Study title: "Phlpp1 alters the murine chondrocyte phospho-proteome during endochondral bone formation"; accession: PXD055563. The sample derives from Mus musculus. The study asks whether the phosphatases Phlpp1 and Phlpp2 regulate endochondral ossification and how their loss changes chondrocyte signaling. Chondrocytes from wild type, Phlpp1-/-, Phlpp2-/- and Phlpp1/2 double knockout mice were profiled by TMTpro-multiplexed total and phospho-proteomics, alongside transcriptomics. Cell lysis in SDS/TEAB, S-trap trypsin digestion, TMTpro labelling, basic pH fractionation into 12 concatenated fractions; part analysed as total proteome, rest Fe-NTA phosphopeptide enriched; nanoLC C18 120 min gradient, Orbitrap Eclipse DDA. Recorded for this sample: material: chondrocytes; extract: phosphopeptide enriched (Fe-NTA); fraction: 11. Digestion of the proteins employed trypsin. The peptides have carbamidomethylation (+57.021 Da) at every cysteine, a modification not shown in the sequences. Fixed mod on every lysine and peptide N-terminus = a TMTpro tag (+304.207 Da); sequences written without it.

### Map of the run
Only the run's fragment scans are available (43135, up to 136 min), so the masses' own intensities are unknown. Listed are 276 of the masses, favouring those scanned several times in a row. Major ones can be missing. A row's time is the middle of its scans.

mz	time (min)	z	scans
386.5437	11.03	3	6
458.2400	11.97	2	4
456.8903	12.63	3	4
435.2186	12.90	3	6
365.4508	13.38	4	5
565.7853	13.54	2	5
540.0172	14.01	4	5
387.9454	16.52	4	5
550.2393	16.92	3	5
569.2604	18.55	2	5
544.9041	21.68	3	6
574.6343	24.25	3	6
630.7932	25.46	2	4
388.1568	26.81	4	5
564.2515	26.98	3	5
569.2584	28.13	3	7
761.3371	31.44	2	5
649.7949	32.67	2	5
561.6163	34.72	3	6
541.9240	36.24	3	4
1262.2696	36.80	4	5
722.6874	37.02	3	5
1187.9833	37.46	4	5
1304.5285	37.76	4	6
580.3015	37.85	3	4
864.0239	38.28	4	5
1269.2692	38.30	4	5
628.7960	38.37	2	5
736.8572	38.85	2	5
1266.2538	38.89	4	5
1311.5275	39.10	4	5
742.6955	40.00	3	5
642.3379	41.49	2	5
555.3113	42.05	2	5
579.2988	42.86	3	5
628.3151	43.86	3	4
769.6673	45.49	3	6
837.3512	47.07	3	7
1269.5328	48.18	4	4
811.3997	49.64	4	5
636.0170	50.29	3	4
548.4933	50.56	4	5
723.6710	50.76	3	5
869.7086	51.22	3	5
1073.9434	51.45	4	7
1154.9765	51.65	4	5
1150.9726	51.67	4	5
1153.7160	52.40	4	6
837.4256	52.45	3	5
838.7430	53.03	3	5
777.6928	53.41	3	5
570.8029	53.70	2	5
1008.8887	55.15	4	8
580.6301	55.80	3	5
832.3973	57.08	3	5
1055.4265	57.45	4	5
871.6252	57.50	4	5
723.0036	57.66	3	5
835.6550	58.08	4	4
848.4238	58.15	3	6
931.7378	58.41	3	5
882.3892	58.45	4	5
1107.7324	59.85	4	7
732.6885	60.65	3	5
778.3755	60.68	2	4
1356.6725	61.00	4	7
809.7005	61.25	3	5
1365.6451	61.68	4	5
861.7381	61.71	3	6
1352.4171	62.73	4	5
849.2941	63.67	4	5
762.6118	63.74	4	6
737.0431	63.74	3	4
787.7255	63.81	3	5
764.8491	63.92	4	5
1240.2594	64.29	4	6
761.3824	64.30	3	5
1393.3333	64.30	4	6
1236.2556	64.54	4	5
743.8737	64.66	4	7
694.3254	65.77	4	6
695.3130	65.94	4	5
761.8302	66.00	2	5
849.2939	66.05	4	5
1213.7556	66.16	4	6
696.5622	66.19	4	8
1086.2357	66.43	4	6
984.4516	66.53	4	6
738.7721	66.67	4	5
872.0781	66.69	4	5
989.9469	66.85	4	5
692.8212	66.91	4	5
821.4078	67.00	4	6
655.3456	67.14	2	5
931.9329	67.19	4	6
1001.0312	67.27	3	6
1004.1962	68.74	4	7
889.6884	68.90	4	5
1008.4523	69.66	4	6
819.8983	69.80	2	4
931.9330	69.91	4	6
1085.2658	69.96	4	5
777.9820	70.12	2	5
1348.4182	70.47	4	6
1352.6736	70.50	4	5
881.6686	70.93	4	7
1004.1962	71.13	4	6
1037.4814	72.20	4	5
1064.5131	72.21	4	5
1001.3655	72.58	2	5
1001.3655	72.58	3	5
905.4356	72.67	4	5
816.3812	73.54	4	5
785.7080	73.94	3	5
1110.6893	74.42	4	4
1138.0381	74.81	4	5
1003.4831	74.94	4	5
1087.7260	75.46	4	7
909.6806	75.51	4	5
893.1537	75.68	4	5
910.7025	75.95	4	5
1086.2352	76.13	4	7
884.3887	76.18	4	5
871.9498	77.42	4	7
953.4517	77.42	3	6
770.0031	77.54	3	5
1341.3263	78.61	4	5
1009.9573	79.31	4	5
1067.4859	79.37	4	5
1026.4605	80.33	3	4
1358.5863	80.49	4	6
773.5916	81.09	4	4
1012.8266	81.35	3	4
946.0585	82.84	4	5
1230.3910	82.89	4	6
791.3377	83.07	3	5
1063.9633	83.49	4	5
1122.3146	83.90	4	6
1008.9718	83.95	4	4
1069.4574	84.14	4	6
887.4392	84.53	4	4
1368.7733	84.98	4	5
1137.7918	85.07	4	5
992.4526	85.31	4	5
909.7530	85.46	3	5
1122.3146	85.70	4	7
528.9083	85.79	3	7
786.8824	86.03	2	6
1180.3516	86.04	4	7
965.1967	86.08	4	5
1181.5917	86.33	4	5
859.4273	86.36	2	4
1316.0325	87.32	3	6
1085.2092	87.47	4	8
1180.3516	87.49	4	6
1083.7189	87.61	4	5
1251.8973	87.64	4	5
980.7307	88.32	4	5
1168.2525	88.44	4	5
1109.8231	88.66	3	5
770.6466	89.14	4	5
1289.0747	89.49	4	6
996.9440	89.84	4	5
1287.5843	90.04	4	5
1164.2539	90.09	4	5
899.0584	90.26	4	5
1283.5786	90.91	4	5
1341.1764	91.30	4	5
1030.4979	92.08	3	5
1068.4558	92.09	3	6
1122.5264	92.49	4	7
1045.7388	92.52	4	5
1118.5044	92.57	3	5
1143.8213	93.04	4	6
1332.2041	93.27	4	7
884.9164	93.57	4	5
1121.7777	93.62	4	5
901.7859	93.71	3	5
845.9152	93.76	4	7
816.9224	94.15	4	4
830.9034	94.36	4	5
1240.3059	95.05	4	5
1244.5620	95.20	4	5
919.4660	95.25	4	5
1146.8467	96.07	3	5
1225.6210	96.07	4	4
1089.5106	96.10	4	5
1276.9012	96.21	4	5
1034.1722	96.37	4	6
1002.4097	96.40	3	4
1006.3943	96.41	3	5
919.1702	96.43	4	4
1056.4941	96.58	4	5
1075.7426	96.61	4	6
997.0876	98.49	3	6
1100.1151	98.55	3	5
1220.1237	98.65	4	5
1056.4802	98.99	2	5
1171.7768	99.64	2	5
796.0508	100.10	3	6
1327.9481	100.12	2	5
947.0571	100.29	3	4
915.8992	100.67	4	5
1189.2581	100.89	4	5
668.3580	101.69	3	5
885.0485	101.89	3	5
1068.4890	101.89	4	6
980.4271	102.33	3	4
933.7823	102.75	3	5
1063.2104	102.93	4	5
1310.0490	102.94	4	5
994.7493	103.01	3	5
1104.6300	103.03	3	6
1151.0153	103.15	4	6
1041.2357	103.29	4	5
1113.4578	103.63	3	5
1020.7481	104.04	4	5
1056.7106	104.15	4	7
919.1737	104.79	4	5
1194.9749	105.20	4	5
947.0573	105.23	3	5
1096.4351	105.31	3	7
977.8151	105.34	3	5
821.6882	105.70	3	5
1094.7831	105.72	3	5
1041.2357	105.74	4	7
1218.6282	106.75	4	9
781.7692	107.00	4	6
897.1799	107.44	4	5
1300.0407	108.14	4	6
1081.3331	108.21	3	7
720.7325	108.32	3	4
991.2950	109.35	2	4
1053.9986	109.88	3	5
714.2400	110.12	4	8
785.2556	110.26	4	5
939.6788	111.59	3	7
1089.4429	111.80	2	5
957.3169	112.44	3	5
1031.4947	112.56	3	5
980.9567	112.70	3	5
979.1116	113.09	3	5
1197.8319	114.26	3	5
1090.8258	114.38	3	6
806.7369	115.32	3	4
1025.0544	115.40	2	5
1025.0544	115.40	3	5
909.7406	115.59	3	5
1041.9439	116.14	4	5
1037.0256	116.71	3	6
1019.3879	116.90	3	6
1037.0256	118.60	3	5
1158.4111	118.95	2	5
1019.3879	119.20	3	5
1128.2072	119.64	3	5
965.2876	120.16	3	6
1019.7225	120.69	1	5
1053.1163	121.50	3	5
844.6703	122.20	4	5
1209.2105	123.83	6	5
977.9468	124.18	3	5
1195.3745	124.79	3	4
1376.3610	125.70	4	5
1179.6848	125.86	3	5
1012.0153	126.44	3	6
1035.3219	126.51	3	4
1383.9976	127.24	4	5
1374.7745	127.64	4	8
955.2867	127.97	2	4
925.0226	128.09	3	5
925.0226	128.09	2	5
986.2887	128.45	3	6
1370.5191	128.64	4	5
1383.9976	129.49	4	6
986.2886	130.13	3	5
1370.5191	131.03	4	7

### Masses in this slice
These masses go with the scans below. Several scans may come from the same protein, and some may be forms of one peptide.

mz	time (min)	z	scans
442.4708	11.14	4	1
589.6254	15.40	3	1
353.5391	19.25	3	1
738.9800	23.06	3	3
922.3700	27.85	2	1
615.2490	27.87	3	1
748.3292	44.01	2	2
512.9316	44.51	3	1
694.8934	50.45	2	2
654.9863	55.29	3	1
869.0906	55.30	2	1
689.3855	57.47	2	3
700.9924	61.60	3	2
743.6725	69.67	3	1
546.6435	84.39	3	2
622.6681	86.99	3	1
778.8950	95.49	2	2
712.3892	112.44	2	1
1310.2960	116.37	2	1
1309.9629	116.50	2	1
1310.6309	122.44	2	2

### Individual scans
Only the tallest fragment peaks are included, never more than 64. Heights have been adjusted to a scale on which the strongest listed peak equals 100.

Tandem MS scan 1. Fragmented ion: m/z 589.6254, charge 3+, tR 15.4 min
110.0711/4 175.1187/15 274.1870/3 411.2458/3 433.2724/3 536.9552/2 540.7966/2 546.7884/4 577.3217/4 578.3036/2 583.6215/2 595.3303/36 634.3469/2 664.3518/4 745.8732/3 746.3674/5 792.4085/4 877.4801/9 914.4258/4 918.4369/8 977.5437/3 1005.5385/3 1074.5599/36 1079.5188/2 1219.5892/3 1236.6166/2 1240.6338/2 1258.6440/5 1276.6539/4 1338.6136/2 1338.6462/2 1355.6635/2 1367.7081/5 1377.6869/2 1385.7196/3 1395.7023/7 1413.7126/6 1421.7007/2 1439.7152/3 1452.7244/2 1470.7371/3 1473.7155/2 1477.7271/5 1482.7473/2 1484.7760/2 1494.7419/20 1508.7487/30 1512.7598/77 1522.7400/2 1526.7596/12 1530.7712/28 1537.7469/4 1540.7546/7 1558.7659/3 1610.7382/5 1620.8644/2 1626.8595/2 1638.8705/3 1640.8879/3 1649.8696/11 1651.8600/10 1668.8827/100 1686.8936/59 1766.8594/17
Annotated peaks: 110.0711 imm H, 175.1187 y1, 274.1870 y2, 411.2458 y3, 433.2724 b1, 546.7884 y10-H3PO4(2+), 577.3217 b3, 578.3036 y5-NH3, 583.6215 precursor-H2O(3+), 595.3303 y5, 634.3469 b4, 664.3518 y6-H3PO4, 792.4085 y7-H3PO4, 877.4801 b6, 977.5437 a7, 1005.5385 b7, 1074.5599 b8-H3PO4, 1236.6166 y12-H3PO4, 1258.6440 b10-H3PO4, 1338.6136 b10-H2O, 1395.7023 b11-H3PO4, 1766.8594 precursor
Putative IDs:
* QGSGSRQS[Phospho]PSHVR, 99%
Protein: Hornerin (HRNR, Q86YZ3, Homo sapiens), a common contaminant

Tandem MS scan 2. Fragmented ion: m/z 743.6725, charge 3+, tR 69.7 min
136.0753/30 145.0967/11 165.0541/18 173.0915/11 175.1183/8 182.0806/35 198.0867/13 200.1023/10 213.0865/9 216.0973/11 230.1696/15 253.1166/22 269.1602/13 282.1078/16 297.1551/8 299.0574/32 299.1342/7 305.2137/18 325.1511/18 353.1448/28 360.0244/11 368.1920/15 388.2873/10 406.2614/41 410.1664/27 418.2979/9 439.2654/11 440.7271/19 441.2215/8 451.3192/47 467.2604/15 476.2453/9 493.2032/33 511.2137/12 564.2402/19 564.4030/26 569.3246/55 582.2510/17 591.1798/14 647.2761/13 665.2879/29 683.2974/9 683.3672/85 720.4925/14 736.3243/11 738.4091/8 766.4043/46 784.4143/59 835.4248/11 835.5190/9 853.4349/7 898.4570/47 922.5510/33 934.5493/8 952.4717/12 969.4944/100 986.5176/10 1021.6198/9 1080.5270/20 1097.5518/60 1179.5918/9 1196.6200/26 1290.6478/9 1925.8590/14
Annotated peaks: 136.0753 imm Y, 145.0967 int. TA-CO, 173.0915 int. TA, 182.0806 y1, 198.0867 int. NT-H2O, 200.1023 int. AQ, 213.0865 int. PD, 216.0973 int. NT, 253.1166 y2, 305.2137 tag ion, 406.2614 b1, 493.2032 int. YNTN, 569.3246 b2, 683.3672 b3, 766.4043 b4-H2O, 784.4143 b4, 898.4570 b5, 952.4717 b6-NH3, 969.4944 b6, 1080.5270 b7-NH3, 1097.5518 b7, 1179.5918 b8-NH3, 1196.6200 b8
Putative IDs:
* TYNTNAQVPDS[Phospho]AGTATAY, 55%
* TYNTNAQVPDSAGT[Phospho]ATAY, 30%
* TYNTNAQVPDSAGTAT[Phospho]AY, 15%
Protein: Alkaline phosphatase, tissue-nonspecific isozyme (Alpl, P09242)

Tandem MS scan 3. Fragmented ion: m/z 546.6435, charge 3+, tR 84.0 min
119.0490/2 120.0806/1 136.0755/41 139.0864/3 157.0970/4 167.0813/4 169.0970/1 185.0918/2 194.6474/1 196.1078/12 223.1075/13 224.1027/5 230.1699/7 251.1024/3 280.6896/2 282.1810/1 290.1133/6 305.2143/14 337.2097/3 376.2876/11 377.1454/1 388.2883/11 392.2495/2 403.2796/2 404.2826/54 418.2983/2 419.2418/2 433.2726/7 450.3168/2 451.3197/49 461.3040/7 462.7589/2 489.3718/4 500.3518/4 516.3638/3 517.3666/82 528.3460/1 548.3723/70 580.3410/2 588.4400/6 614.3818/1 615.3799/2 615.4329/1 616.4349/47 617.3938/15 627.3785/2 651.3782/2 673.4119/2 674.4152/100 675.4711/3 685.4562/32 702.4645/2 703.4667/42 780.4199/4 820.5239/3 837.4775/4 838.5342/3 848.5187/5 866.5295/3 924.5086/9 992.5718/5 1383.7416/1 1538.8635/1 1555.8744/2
Annotated peaks: 136.0755 imm Y, 223.1075 int. SY-CO, 251.1024 int. SY, 305.2143 tag ion, 376.2876 a1, 404.2826 b1, 419.2418 y5-H3PO4(2+), 451.3197 y1, 462.7589 y6-H3PO4(2+), 489.3718 a2, 517.3666 b2, 548.3723 y2, 588.4400 a3, 616.4349 b3, 617.3938 y3-H3PO4, 674.4152 y4-H3PO4, 675.4711 a4, 685.4562 b4-H2O, 703.4667 b4, 837.4775 y5-H3PO4, 838.5342 a5, 848.5187 b5-H2O, 866.5295 b5, 924.5086 y6-H3PO4, 992.5718 b7-H3PO4
Putative IDs:
* VLVSYGS[Phospho]PK, 99%
Protein: A kinase anchor protein 11 (Akap11, E9Q777)

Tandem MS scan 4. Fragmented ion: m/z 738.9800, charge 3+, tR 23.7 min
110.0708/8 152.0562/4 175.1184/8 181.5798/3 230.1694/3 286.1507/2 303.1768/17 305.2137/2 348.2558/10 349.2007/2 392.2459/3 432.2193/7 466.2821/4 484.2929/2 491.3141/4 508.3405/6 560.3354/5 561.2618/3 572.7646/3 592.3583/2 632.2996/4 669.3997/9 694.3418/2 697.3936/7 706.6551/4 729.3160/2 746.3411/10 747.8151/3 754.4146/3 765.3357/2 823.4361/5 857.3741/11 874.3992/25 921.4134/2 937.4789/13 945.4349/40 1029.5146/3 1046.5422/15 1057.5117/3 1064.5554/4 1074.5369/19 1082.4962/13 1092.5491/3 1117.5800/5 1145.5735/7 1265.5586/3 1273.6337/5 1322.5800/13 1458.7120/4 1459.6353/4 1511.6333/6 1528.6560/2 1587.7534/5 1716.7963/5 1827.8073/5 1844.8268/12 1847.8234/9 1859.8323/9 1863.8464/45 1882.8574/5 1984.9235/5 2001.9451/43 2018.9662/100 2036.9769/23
Annotated peaks: 110.0708 imm H, 175.1184 y1, 286.1507 y2-NH3, 303.1768 y2, 305.2137 tag ion, 349.2007 b4-H3PO4(2+), 392.2459 b1, 432.2193 y3, 491.3141 b2, 560.3354 b3-H3PO4, 561.2618 y4, 632.2996 y5, 697.3936 b4-H3PO4, 729.3160 y6-NH3, 746.3411 y6, 754.4146 b5-H3PO4, 857.3741 y7-NH3, 874.3992 y7, 921.4134 b6-H3PO4, 945.4349 y8, 1082.4962 y9, 1265.5586 y11-H3PO4, 1322.5800 y12-H3PO4, 1459.6353 y13-H3PO4
Putative IDs:
* SVS[Phospho]HGS[Phospho]NHAQNAEEQR, 99%
Protein: Protein PRRC2C (Prrc2c, Q3TLH4)

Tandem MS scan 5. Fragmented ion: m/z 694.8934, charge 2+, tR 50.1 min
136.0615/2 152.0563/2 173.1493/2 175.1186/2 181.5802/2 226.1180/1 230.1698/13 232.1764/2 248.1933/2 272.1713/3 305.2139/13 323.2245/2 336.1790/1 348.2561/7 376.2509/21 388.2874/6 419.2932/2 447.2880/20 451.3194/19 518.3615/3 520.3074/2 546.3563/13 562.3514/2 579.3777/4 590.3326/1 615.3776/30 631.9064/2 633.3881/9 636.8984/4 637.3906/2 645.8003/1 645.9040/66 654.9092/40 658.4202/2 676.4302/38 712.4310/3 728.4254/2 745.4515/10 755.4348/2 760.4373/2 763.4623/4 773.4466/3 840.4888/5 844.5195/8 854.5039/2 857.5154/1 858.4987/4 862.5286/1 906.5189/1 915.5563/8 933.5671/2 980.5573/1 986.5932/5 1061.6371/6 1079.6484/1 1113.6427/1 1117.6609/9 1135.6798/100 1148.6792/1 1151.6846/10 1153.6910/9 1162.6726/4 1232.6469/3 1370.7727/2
Annotated peaks: 226.1180 int. PQ, 305.2139 tag ion, 348.2561 a1, 376.2509 b1, 419.2932 a2, 447.2880 b2, 451.3194 y1, 518.3615 a3, 546.3563 b3, 562.3514 y2-NH3, 579.3777 y2, 615.3776 b4-H3PO4, 645.9040 precursor-H3PO4(2+), 658.4202 y3-H2O, 676.4302 y3, 712.4310 b5-H3PO4, 745.4515 y4-H3PO4, 840.4888 b6-H3PO4, 844.5195 y5-H3PO4, 915.5563 y6-H3PO4
Putative IDs:
* AAVS[Phospho]PQK, 99%
Protein: Breast cancer metastasis-suppressor 1 homolog (Brms1, Q99N20)

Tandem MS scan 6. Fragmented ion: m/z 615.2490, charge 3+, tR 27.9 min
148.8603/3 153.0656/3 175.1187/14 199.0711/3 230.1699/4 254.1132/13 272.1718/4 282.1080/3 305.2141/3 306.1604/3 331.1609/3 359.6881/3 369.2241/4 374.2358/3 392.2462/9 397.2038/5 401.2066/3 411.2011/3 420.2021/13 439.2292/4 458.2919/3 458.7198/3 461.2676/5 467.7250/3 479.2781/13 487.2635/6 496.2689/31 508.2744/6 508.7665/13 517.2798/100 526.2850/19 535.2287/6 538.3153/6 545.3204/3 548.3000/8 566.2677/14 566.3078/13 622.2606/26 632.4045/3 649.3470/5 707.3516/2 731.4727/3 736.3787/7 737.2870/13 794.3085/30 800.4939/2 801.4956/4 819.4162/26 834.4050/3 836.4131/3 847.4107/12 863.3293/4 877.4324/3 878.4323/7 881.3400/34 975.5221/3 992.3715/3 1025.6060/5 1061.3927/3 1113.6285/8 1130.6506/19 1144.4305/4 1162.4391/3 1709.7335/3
Annotated peaks: 175.1187 y1, 305.2141 tag ion, 306.1604 y2, 392.2462 b1, 420.2021 y3, 461.2676 b2-H2O, 479.2781 b2, 535.2287 y4, 538.3153 a3, 548.3000 b3-H2O, 566.3078 b3, 622.2606 y5, 649.3470 b4-H2O, 736.3787 b5-H3PO4, 737.2870 y6, 794.3085 y7, 863.3293 y8-H2O, 881.3400 y8, 992.3715 y9-H2O
Putative IDs:
* SSSTS[Phospho]ESGDSDNMR, 45%
* SSST[Phospho]SESGDSDNMR, 40%
* SSS[Phospho]TSESGDSDNMR, 10%
Protein: Ankyrin repeat domain-containing protein 17 (Ankrd17, Q99NH0)

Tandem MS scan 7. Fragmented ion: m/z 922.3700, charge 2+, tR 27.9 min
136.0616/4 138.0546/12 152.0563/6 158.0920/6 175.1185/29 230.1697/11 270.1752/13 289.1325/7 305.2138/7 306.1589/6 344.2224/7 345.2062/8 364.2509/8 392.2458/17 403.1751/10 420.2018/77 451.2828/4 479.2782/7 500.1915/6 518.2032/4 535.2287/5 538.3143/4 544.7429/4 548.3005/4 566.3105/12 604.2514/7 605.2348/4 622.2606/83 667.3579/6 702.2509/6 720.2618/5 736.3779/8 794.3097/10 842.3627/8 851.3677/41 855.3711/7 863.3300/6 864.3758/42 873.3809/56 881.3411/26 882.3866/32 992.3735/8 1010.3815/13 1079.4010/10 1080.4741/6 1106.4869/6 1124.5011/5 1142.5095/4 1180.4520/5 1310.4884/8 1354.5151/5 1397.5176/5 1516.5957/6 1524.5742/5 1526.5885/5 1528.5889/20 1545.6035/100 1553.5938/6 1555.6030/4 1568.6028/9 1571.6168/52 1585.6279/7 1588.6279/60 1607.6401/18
Annotated peaks: 158.0920 y1-NH3, 175.1185 y1, 289.1325 y2-NH3, 305.2138 tag ion, 306.1589 y2, 364.2509 a1, 392.2458 b1, 403.1751 y3-NH3, 420.2018 y3, 451.2828 a2, 479.2782 b2, 518.2032 y4-NH3, 535.2287 y4, 538.3143 a3, 548.3005 b3-H2O, 566.3105 b3, 604.2514 y5-H2O, 605.2348 y5-NH3, 622.2606 y5, 667.3579 b4, 720.2618 y6-NH3, 736.3779 b5-H3PO4, 794.3097 y7, 863.3300 y8-H2O, 873.3809 precursor-H3PO4(2+), 881.3411 y8, 992.3735 y9-H2O, 1010.3815 y9, 1079.4010 y10-H3PO4, 1124.5011 b9-H3PO4, 1180.4520 y11-H3PO4, 1354.5151 y13-H3PO4
Putative IDs:
* SSSTS[Phospho]ESGDSDNMR, 98%
Protein: Ankyrin repeat domain-containing protein 17 (Ankrd17, Q99NH0)

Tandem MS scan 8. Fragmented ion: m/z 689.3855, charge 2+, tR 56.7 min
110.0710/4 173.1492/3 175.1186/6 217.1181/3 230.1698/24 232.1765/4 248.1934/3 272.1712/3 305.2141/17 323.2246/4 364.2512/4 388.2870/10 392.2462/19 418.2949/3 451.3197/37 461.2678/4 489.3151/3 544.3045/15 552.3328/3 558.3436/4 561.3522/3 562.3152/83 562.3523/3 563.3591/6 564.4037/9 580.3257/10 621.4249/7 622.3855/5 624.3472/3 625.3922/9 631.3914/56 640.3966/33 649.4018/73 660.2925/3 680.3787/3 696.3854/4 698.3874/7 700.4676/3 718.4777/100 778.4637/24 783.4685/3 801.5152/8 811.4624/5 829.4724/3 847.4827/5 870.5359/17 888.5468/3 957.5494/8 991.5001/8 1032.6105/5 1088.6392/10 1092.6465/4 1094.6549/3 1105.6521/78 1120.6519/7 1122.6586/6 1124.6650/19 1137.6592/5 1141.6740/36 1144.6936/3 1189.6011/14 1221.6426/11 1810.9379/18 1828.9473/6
Annotated peaks: 305.2141 tag ion, 364.2512 a1, 392.2462 b1, 451.3197 y1, 461.2678 b2-H2O, 562.3152 b3-H3PO4, 564.4037 y2, 621.4249 y3, 640.3966 precursor-H3PO4(2+), 660.2925 b3, 680.3787 precursor-H2O(2+), 700.4676 y4-H2O, 718.4777 y4, 801.5152 y5-H3PO4, 829.4724 b6-H3PO4, 888.5468 y6-H3PO4
Putative IDs:
* SST[Phospho]PGLK, 80%
* SS[Phospho]TPGLK, 15%
Protein: Transducin-like enhancer protein 3 (Tle3, Q08122)

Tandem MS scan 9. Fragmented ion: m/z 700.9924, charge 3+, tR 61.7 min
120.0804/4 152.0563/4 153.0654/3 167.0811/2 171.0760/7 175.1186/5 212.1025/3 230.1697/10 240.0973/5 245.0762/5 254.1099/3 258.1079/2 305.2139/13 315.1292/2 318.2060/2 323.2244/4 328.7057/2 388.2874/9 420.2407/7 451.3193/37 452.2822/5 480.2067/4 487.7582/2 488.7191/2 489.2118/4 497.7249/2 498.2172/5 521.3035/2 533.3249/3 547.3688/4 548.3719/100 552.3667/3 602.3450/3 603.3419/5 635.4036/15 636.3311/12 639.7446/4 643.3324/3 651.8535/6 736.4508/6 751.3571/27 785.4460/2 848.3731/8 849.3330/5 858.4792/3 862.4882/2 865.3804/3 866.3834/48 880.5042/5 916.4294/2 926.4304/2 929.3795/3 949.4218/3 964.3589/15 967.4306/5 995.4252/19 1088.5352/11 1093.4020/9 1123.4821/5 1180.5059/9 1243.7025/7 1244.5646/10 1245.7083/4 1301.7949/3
Annotated peaks: 120.0804 imm F, 240.0973 int. EQ-H2O, 245.0762 int. DE, 258.1079 int. EQ, 305.2139 tag ion, 315.1292 int. EQG, 318.2060 y3(2+), 451.3193 y1, 452.2822 b1, 521.3035 b2-H3PO4, 548.3719 y2, 635.4036 y3, 636.3311 b3-H3PO4, 736.4508 y4, 751.3571 b4-H3PO4, 849.3330 b4, 862.4882 y6-H2O, 866.3834 b5-H3PO4, 880.5042 y6, 964.3589 b5, 995.4252 b6-H3PO4, 1093.4020 b6, 1123.4821 b7-H3PO4, 1180.5059 b8-H3PO4
Putative IDs:
* FS[Phospho]DDDEQGSTSPK, 99%
Protein: Protein PRRC2C (Prrc2c, Q3TLH4)

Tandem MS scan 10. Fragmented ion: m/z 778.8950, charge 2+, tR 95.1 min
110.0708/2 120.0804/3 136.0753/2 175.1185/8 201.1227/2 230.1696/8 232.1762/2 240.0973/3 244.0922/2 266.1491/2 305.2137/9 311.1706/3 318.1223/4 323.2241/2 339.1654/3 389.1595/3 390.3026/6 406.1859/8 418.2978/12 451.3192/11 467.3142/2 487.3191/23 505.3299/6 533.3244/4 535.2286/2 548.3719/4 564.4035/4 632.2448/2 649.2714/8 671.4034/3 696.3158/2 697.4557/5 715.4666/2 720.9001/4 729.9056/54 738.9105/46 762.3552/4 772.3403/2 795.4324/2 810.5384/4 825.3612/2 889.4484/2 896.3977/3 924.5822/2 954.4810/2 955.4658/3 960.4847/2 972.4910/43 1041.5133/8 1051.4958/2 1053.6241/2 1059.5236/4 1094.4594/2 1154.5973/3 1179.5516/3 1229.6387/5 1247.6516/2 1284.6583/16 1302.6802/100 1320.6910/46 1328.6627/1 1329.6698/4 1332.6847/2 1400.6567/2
Annotated peaks: 175.1185 y1, 305.2137 tag ion, 318.1223 y2-NH3, 389.1595 y3-NH3, 390.3026 a1, 406.1859 y3, 418.2978 b1, 487.3191 b2-H3PO4, 535.2286 y4, 632.2448 y5-NH3, 649.2714 y5, 697.4557 b4-H3PO4, 729.9056 precursor-H3PO4(2+), 762.3552 y6, 795.4324 b4, 810.5384 b5-H3PO4, 924.5822 b6-H3PO4, 954.4810 y8-H2O, 955.4658 y8-NH3, 972.4910 y8, 1041.5133 y9-H3PO4, 1053.6241 b7-H3PO4
Putative IDs:
* LS[Phospho]PLINEACR, 99%
Protein: A kinase anchor protein 11 (Akap11, E9Q777)

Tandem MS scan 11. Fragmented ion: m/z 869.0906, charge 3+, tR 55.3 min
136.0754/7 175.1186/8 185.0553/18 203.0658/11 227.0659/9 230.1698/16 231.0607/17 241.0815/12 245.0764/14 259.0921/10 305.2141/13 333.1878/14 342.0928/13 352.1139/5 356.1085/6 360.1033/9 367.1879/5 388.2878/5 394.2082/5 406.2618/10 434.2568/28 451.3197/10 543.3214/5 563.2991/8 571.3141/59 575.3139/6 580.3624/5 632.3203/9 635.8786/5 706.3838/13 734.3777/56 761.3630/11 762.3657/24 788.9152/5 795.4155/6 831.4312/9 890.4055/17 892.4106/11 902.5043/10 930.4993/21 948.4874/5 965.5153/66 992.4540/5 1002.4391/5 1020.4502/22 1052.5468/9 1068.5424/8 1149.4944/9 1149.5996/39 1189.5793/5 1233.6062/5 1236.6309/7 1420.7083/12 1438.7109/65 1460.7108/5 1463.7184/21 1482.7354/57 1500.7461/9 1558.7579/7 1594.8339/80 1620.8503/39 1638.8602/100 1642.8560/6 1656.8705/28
Annotated peaks: 136.0754 imm Y, 175.1186 y1, 305.2141 tag ion, 394.2082 int. PPAQ, 406.2618 a1, 434.2568 b1, 543.3214 a2, 571.3141 b2, 706.3838 a3, 734.3777 b3, 831.4312 b4, 902.5043 a5, 930.4993 b5, 948.4874 y10-NH3, 965.5153 y10, 1052.5468 y11, 1149.5996 y12, 1236.6309 y13, 1420.7083 y15
Putative IDs:
* EHYPVSS[Phospho]PSSPSPPAQPGGVSR with an M+1 precursor, 70%
* EHYPVS[Phospho]SPSSPSPPAQPGGVSR with an M+1 precursor, 15%
Protein: Ankyrin repeat domain-containing protein 17 (Ankrd17, Q99NH0)

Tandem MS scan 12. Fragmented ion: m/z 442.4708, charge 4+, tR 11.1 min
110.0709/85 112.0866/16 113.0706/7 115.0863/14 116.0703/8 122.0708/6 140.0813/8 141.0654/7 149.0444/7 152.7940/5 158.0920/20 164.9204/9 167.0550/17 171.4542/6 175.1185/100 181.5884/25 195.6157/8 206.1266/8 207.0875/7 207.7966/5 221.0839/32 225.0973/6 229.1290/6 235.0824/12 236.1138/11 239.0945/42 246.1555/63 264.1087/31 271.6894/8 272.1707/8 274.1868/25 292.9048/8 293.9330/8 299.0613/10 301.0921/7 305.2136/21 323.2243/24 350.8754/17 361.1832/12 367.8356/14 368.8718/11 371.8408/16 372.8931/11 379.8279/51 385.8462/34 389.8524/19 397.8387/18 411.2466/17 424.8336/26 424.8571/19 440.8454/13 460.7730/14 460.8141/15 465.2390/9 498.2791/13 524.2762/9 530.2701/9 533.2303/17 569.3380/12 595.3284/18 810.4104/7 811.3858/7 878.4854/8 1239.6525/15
Annotated peaks: 110.0709 imm H, 112.0866 imm R-NH3, 158.0920 y1-NH3, 175.1185 y1, 206.1266 y3(2+), 274.1868 y2, 305.2136 tag ion, 411.2466 y3, 498.2791 y4, 595.3284 y5, 810.4104 y7
Putative IDs:
* QGS[Phospho]GSRQSPSHVR, 45%
* QGSGS[Phospho]RQSPSHVR, 30%
* QGSGSRQS[Phospho]PSHVR, 25%
Protein: Hornerin (HRNR, Q86YZ3, Homo sapiens), a common contaminant

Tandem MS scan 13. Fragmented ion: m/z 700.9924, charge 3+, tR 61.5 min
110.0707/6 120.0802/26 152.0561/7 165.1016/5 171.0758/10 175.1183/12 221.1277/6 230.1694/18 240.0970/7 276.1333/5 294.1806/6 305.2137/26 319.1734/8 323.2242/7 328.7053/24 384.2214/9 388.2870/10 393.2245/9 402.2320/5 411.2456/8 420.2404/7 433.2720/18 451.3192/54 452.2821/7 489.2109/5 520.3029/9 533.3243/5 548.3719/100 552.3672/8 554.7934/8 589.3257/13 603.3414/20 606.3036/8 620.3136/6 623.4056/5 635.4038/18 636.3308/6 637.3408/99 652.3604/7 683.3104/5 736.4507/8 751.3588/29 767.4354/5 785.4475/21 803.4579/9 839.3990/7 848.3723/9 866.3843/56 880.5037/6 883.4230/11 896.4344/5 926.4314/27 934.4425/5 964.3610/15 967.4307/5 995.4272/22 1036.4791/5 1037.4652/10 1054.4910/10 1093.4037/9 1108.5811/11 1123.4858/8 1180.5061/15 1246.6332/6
The same precursor as scan 9 and at about the same time. The peaks in common include that scan's b1, b5, b6, y1, y2, y3, y4 and y6.
Annotated peaks: 120.0802 imm F, 305.2137 tag ion, 451.3192 y1, 452.2821 b1, 548.3719 y2, 635.4038 y3, 636.3308 b3-H3PO4, 736.4507 y4, 751.3588 b4-H3PO4, 866.3843 b5-H3PO4, 880.5037 y6, 964.3610 b5, 995.4272 b6-H3PO4, 1093.4037 b6, 1123.4858 b7-H3PO4, 1180.5061 b8-H3PO4
Putative IDs:
* FS[Phospho]DDDEQGSTSPK, 99%
Protein: Protein PRRC2C (Prrc2c, Q3TLH4)

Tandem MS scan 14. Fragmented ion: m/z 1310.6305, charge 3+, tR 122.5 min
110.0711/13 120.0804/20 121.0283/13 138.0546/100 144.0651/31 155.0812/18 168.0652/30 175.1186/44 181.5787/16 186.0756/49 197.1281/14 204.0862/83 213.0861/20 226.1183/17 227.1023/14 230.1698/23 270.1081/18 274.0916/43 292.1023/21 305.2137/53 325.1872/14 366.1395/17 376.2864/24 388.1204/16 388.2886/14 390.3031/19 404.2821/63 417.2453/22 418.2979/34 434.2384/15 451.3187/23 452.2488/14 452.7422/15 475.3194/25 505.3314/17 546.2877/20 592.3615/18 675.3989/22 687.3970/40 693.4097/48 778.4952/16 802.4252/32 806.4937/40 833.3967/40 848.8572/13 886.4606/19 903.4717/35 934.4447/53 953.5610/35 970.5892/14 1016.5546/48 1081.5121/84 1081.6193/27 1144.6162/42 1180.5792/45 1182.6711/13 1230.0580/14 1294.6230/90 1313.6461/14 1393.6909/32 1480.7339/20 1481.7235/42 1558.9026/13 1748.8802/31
Annotated peaks: 120.0804 imm F, 175.1186 y1, 270.1081 int. GPD, 305.2137 tag ion, 390.3031 a1, 417.2453 y3, 418.2979 b1, 475.3194 b2, 546.2877 y4, 687.3970 b4, 802.4252 b5, 833.3967 y7, 903.4717 b6, 934.4447 y8, 1016.5546 b7, 1081.5121 y9, 1144.6162 b8, 1180.5792 y10, 1294.6230 y11, 1393.6909 y12, 1480.7339 y13
Putative IDs:
* LGPDDTLQGQELS[Phospho]TEPDGPLSVNVFTSAEELER with an M+2 precursor, 55%
* LGPDDTLQGQELST[Phospho]EPDGPLSVNVFTSAEELER with an M+2 precursor, 25%
* LGPDDTLQGQELSTEPDGPLS[Phospho]VNVFTSAEELER with an M+2 precursor, 15%
Protein: Protein eva-1 homolog B (Eva1b, Q8K2Y3)

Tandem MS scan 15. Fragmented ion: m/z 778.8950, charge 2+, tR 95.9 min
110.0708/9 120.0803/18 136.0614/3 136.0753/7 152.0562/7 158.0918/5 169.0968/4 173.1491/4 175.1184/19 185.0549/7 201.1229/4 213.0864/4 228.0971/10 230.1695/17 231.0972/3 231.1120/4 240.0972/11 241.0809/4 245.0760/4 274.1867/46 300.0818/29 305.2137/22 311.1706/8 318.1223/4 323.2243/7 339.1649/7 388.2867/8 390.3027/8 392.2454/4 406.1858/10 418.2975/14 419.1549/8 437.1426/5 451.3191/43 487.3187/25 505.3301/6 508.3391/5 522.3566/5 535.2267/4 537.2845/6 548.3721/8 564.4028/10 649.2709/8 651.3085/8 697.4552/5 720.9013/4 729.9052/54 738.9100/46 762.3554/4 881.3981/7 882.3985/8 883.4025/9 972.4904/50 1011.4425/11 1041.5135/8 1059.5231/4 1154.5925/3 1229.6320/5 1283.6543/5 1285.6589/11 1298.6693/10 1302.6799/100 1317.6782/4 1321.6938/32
The same precursor as scan 10. Recurring here: scan 10's b1, y1, y3, y4, y5, y6 and y8.
Annotated peaks: 158.0918 y1-NH3, 175.1184 y1, 305.2137 tag ion, 318.1223 y2-NH3, 390.3027 a1, 406.1858 y3, 418.2975 b1, 487.3187 b2-H3PO4, 535.2267 y4, 649.2709 y5, 697.4552 b4-H3PO4, 729.9052 precursor-H3PO4(2+), 762.3554 y6, 972.4904 y8, 1041.5135 y9-H3PO4
Putative IDs:
* LS[Phospho]PLINEACR, 99%
Protein: A kinase anchor protein 11 (Akap11, E9Q777)

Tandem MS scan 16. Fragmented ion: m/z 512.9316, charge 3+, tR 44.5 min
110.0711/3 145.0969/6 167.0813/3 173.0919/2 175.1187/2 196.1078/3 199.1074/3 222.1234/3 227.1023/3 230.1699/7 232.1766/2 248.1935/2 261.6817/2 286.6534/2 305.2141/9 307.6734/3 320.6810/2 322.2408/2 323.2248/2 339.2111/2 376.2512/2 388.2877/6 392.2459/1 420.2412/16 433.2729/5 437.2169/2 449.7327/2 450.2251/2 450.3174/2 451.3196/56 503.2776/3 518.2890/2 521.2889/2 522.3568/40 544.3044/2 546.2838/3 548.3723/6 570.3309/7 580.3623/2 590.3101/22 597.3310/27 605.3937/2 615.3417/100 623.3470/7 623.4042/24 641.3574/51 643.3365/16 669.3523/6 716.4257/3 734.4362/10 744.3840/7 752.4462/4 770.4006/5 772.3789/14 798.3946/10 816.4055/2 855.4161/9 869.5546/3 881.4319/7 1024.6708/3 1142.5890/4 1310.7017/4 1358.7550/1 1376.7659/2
Annotated peaks: 261.6817 y2(2+), 305.2141 tag ion, 392.2459 b1, 451.3196 y1, 522.3568 y2, 590.3101 b3-H3PO4, 605.3937 y3-H2O, 623.4042 y3, 734.4362 y4-H2O, 752.4462 y4, 816.4055 b5-H3PO4
Putative IDs:
* ST[Phospho]DPETAK, 95%
Protein: Protein PRRC2C (Prrc2c, Q3TLH4)

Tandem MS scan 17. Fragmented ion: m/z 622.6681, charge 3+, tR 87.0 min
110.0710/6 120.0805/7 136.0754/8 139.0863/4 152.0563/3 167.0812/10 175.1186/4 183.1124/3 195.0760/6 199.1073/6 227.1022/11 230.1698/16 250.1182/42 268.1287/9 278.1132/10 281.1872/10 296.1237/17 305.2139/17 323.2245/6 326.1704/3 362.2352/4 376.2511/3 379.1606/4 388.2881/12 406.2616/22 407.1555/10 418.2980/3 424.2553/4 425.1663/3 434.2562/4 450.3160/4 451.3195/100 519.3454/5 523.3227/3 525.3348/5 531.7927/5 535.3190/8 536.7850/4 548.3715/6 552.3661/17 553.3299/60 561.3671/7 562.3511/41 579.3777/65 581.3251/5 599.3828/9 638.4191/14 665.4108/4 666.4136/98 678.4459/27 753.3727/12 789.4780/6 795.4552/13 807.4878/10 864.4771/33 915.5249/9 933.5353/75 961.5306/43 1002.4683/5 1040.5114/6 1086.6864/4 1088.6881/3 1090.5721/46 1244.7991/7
Annotated peaks: 120.0805 imm F, 199.1073 int. PE-CO, 227.1022 int. PE, 305.2139 tag ion, 326.1704 int. PEV, 406.2616 b1, 451.3195 y1, 525.3348 a2, 535.3190 b2-H2O, 553.3299 b2, 561.3671 y2-H2O, 562.3511 y2-NH3, 579.3777 y2, 638.4191 a3, 666.4136 b3, 678.4459 y3, 789.4780 y4-H2O, 795.4552 b4, 807.4878 y4, 864.4771 b5-H3PO4, 961.5306 b6-H3PO4, 1090.5721 b7-H3PO4
Putative IDs:
* TFLES[Phospho]PEVQK, 99%
Protein: MAP7 domain-containing protein 3 (Map7d3, A2AEY4)

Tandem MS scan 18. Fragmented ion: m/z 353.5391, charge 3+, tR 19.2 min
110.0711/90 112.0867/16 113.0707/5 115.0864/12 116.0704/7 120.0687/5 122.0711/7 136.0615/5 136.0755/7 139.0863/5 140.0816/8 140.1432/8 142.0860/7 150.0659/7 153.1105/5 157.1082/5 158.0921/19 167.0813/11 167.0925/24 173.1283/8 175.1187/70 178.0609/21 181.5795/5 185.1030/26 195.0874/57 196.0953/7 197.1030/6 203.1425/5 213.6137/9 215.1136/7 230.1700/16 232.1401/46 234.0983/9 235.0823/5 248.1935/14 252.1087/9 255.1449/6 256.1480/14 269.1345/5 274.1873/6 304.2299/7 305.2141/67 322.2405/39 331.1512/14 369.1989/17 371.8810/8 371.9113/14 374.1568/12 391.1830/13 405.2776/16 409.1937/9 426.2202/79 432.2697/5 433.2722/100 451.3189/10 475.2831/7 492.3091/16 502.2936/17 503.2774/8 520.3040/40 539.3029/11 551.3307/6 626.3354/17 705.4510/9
Annotated peaks: 110.0711 imm H, 112.0867 imm R-NH3, 157.1082 y1-H2O, 158.0921 y1-NH3, 167.0925 int. GH-CO, 175.1187 y1, 185.1030 y3(2+), 195.0874 int. GH, 213.6137 y4(2+), 215.1136 y2-NH3, 232.1401 y2, 252.1087 int. GHG, 305.2141 tag ion, 369.1989 y3, 405.2776 a1, 409.1937 y4-NH3, 426.2202 y4, 433.2722 b1, 492.3091 a2, 502.2936 b2-H2O, 503.2774 b2-NH3, 520.3040 b2, 539.3029 y5, 626.3354 y6
Putative IDs:
* QSLGHGR, 99%
Protein: Hornerin (HRNR, Q86YZ3, Homo sapiens), a common contaminant

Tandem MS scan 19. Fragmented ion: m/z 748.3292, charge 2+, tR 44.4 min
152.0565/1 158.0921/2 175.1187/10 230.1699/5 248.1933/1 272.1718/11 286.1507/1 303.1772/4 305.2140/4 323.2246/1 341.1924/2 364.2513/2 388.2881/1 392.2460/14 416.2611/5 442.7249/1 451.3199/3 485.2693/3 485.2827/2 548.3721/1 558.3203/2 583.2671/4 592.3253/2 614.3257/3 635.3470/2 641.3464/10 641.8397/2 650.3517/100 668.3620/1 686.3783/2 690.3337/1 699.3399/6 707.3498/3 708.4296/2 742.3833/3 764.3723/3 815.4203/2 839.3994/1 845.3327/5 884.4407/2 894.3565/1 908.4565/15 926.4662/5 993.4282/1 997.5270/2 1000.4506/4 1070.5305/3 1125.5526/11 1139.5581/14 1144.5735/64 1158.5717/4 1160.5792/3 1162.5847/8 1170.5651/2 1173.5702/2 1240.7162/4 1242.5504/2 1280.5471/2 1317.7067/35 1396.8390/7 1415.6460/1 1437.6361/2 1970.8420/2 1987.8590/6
Annotated peaks: 158.0921 y1-NH3, 175.1187 y1, 286.1507 y3-NH3, 303.1772 y3, 305.2140 tag ion, 364.2513 a1, 392.2460 b1, 416.2611 y4, 485.2827 y5-H3PO4, 558.3203 b3-H3PO4, 614.3257 y6-H3PO4, 686.3783 b4-H3PO4, 699.3399 precursor-H3PO4(2+), 742.3833 y7-H3PO4, 815.4203 b5-H3PO4
Putative IDs:
* SPS[Phospho]QES[Phospho]IGAR, 50%
* S[Phospho]PSQES[Phospho]IGAR, 40%
Protein: Caskin-2 (Caskin2, Q8VHK1)

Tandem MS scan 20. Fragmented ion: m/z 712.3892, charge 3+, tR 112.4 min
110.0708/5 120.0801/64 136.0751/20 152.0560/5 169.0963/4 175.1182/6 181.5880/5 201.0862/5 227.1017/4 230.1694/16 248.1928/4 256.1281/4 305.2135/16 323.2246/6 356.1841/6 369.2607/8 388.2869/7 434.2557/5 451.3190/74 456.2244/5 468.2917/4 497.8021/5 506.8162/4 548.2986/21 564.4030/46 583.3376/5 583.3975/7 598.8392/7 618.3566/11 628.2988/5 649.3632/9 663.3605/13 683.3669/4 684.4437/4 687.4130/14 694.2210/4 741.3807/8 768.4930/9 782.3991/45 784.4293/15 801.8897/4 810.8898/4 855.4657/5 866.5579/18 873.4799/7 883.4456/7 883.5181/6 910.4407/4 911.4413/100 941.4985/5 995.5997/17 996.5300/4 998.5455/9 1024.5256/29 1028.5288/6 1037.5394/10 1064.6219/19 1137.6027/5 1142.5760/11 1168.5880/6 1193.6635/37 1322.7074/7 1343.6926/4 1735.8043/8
Annotated peaks: 120.0801 imm F, 136.0751 imm Y, 201.0862 int. AE, 305.2135 tag ion, 434.2557 b1, 451.3190 y1, 548.2986 b2, 564.4030 y2, 683.3669 a3, 768.4930 y4, 782.3991 b4, 883.4456 a5, 883.5181 y5, 911.4413 b5, 996.5300 a6, 998.5455 y6, 1024.5256 b6, 1137.6027 b7
Putative IDs:
* ENYAELLDDGFLK, 99%
Protein: Collagen alpha-1(VI) chain (Col6a1, Q04857)

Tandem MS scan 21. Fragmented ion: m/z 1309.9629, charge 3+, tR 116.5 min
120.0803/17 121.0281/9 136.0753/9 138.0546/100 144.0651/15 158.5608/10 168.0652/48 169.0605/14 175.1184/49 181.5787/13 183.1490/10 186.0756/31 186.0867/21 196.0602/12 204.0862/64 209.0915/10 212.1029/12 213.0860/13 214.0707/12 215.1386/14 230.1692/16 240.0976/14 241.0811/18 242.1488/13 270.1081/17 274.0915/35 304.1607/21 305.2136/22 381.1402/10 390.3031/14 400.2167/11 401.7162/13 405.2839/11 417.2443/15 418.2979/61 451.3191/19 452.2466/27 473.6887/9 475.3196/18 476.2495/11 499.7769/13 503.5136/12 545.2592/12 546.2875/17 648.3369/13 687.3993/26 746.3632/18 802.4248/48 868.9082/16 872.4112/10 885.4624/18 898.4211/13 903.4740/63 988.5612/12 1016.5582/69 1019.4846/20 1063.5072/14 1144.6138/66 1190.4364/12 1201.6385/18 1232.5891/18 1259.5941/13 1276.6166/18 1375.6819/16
Annotated peaks: 120.0803 imm F, 175.1184 y1, 186.0867 int. QG, 213.0860 int. PD, 215.1386 int. TL, 242.1488 int. LQ, 270.1081 int. GPD, 304.1607 y2, 305.2136 tag ion, 390.3031 a1, 400.2167 y3-NH3, 417.2443 y3, 418.2979 b1, 475.3196 b2, 546.2875 y4, 687.3993 b4, 746.3632 y6, 802.4248 b5, 885.4624 b6-H2O, 903.4740 b6, 988.5612 a7, 1016.5582 b7, 1063.5072 y9-H3PO4, 1144.6138 b8, 1201.6385 b9, 1276.6166 y11-H3PO4, 1375.6819 y12-H3PO4
Putative IDs:
* LGPDDTLQGQELSTEPDGPLSVNVFTS[Phospho]AEELER, 75%
* LGPDDTLQGQELSTEPDGPLSVNVFT[Phospho]SAEELER, 25%
Protein: Protein eva-1 homolog B (Eva1b, Q8K2Y3)

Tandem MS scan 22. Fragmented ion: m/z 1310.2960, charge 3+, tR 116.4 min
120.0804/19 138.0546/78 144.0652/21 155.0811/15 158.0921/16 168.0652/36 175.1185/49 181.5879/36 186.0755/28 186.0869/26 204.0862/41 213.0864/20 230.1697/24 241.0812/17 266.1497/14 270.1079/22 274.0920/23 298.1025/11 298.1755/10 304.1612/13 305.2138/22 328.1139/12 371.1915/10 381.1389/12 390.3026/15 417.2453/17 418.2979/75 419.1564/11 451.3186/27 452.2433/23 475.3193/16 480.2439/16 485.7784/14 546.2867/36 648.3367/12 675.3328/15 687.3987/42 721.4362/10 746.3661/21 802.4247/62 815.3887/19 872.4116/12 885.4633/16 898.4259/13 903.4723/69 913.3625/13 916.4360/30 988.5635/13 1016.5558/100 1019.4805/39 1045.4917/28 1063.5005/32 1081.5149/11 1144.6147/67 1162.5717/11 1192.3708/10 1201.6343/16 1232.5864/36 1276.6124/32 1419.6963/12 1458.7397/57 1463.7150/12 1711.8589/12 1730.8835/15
Annotated peaks: 120.0804 imm F, 155.0811 int. GP, 158.0921 y1-NH3, 175.1185 y1, 186.0869 int. QG, 213.0864 int. PD, 270.1079 int. GPD, 298.1755 int. PLS, 304.1612 y2, 305.2138 tag ion, 328.1139 int. PDD, 371.1915 int. QEL, 390.3026 a1, 417.2453 y3, 418.2979 b1, 475.3193 b2, 480.2439 int. PDGPL, 546.2867 y4, 675.3328 y5, 687.3987 b4, 746.3661 y6, 802.4247 b5, 815.3887 y7-H3PO4, 885.4633 b6-H2O, 903.4723 b6, 913.3625 y7, 916.4360 y8-H3PO4, 988.5635 a7, 1016.5558 b7, 1063.5005 y9-H3PO4, 1144.6147 b8, 1162.5717 y10-H3PO4, 1201.6343 b9, 1276.6124 y11-H3PO4, 1458.7397 b11
Putative IDs:
* LGPDDTLQGQELSTEPDGPLSVNVFTS[Phospho]AEELER with an M+1 precursor, 98%
Protein: Protein eva-1 homolog B (Eva1b, Q8K2Y3)

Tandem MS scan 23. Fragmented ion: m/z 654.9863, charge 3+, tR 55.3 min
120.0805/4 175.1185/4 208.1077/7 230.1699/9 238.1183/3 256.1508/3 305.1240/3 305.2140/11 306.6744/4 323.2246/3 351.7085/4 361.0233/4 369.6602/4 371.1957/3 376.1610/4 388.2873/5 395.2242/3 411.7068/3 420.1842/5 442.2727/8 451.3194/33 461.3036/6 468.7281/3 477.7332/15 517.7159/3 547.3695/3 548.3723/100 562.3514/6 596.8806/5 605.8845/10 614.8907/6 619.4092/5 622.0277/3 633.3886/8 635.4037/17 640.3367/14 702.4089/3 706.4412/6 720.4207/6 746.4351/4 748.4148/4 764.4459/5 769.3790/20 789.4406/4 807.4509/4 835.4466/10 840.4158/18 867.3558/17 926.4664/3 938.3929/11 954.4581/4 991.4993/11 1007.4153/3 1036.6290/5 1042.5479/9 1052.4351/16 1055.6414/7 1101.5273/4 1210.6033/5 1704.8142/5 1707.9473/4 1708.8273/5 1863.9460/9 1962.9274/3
Annotated peaks: 120.0805 imm F, 256.1508 b2-H3PO4(2+), 305.2140 tag ion, 369.6602 b3(2+), 442.2727 b1, 451.3194 y1, 477.7332 b6-H3PO4(2+), 517.7159 b6-H2O(2+), 548.3723 y2, 635.4037 y3, 640.3367 b3-H3PO4, 746.4351 y4-H2O, 764.4459 y4, 769.3790 b4-H3PO4, 840.4158 b5-H3PO4, 867.3558 b4, 938.3929 b5, 954.4581 b6-H3PO4, 1052.4351 b6, 1101.5273 b7-H3PO4
Putative IDs:
* HS[Phospho]EEANFESPK, 99%
Protein: DNA-directed RNA polymerase I subunit RPA43 (Polr1f, Q78WZ7)

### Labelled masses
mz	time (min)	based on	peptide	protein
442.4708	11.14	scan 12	QGS[Phospho]GSRQSPSHVR (site uncertain)	HRNR of Homo sapiens, a contaminant
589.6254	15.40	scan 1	QGSGSRQS[Phospho]PSHVR	HRNR of Homo sapiens, a contaminant
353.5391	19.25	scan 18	QSLGHGR	HRNR of Homo sapiens, a contaminant
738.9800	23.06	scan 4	SVS[Phospho]HGS[Phospho]NHAQNAEEQR	Prrc2c
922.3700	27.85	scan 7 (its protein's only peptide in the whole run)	SSSTS[Phospho]ESGDSDNMR	Ankrd17 (rests on one peptide)
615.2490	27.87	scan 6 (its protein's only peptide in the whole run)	SSSTS[Phospho]ESGDSDNMR (site uncertain)	Ankrd17 (rests on one peptide)
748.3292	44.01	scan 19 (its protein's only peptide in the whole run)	SPS[Phospho]QES[Phospho]IGAR (site uncertain)	Caskin2 (rests on one peptide)
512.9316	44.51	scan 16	ST[Phospho]DPETAK	Prrc2c
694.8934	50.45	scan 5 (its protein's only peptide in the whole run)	AAVS[Phospho]PQK	Brms1 (rests on one peptide)
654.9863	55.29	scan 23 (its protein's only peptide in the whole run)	HS[Phospho]EEANFESPK	Polr1f (rests on one peptide)
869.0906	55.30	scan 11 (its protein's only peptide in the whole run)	EHYPVSS[Phospho]PSSPSPPAQPGGVSR with an M+1 precursor (site uncertain)	Ankrd17 (rests on one peptide)
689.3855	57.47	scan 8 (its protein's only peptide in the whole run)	SST[Phospho]PGLK (site uncertain)	Tle3 (rests on one peptide)
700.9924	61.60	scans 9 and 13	FS[Phospho]DDDEQGSTSPK	Prrc2c
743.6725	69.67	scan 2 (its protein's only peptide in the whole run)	TYNTNAQVPDS[Phospho]AGTATAY (site uncertain)	Alpl (rests on one peptide)
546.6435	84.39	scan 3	VLVSYGS[Phospho]PK	Akap11
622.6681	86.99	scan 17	TFLES[Phospho]PEVQK	Map7d3
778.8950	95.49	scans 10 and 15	LS[Phospho]PLINEACR	Akap11
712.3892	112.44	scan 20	ENYAELLDDGFLK	Col6a1
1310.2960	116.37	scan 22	LGPDDTLQGQELSTEPDGPLSVNVFTS[Phospho]AEELER with an M+1 precursor	Eva1b
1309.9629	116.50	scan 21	LGPDDTLQGQELSTEPDGPLSVNVFTS[Phospho]AEELER (site uncertain)	Eva1b
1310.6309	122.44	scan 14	LGPDDTLQGQELS[Phospho]TEPDGPLSVNVFTSAEELER with an M+2 precursor (site uncertain)	Eva1b

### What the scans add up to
- Scans 1, 12 and 18: 2 peptides of Hornerin (HRNR, Q86YZ3, Homo sapiens), a common contaminant. These scans cover residues 292-311 of its 2850 residues.
- Scans 3, 10 and 15: 2 peptides of A kinase anchor protein 11 (Akap11, E9Q777). These scans cover residues 238-246 and 1562-1571 of its 1894 residues.
- Scans 4, 9, 13 and 16: 3 peptides of Protein PRRC2C (Prrc2c, Q3TLH4). These scans cover residues 335-347, 899-914 and 2101-2108 of its 2846 residues.
- Scans 6, 7 and 11: 2 peptides of Ankyrin repeat domain-containing protein 17 (Ankrd17, Q99NH0). These scans cover residues 1601-1614 and 2032-2053 of its 2603 residues.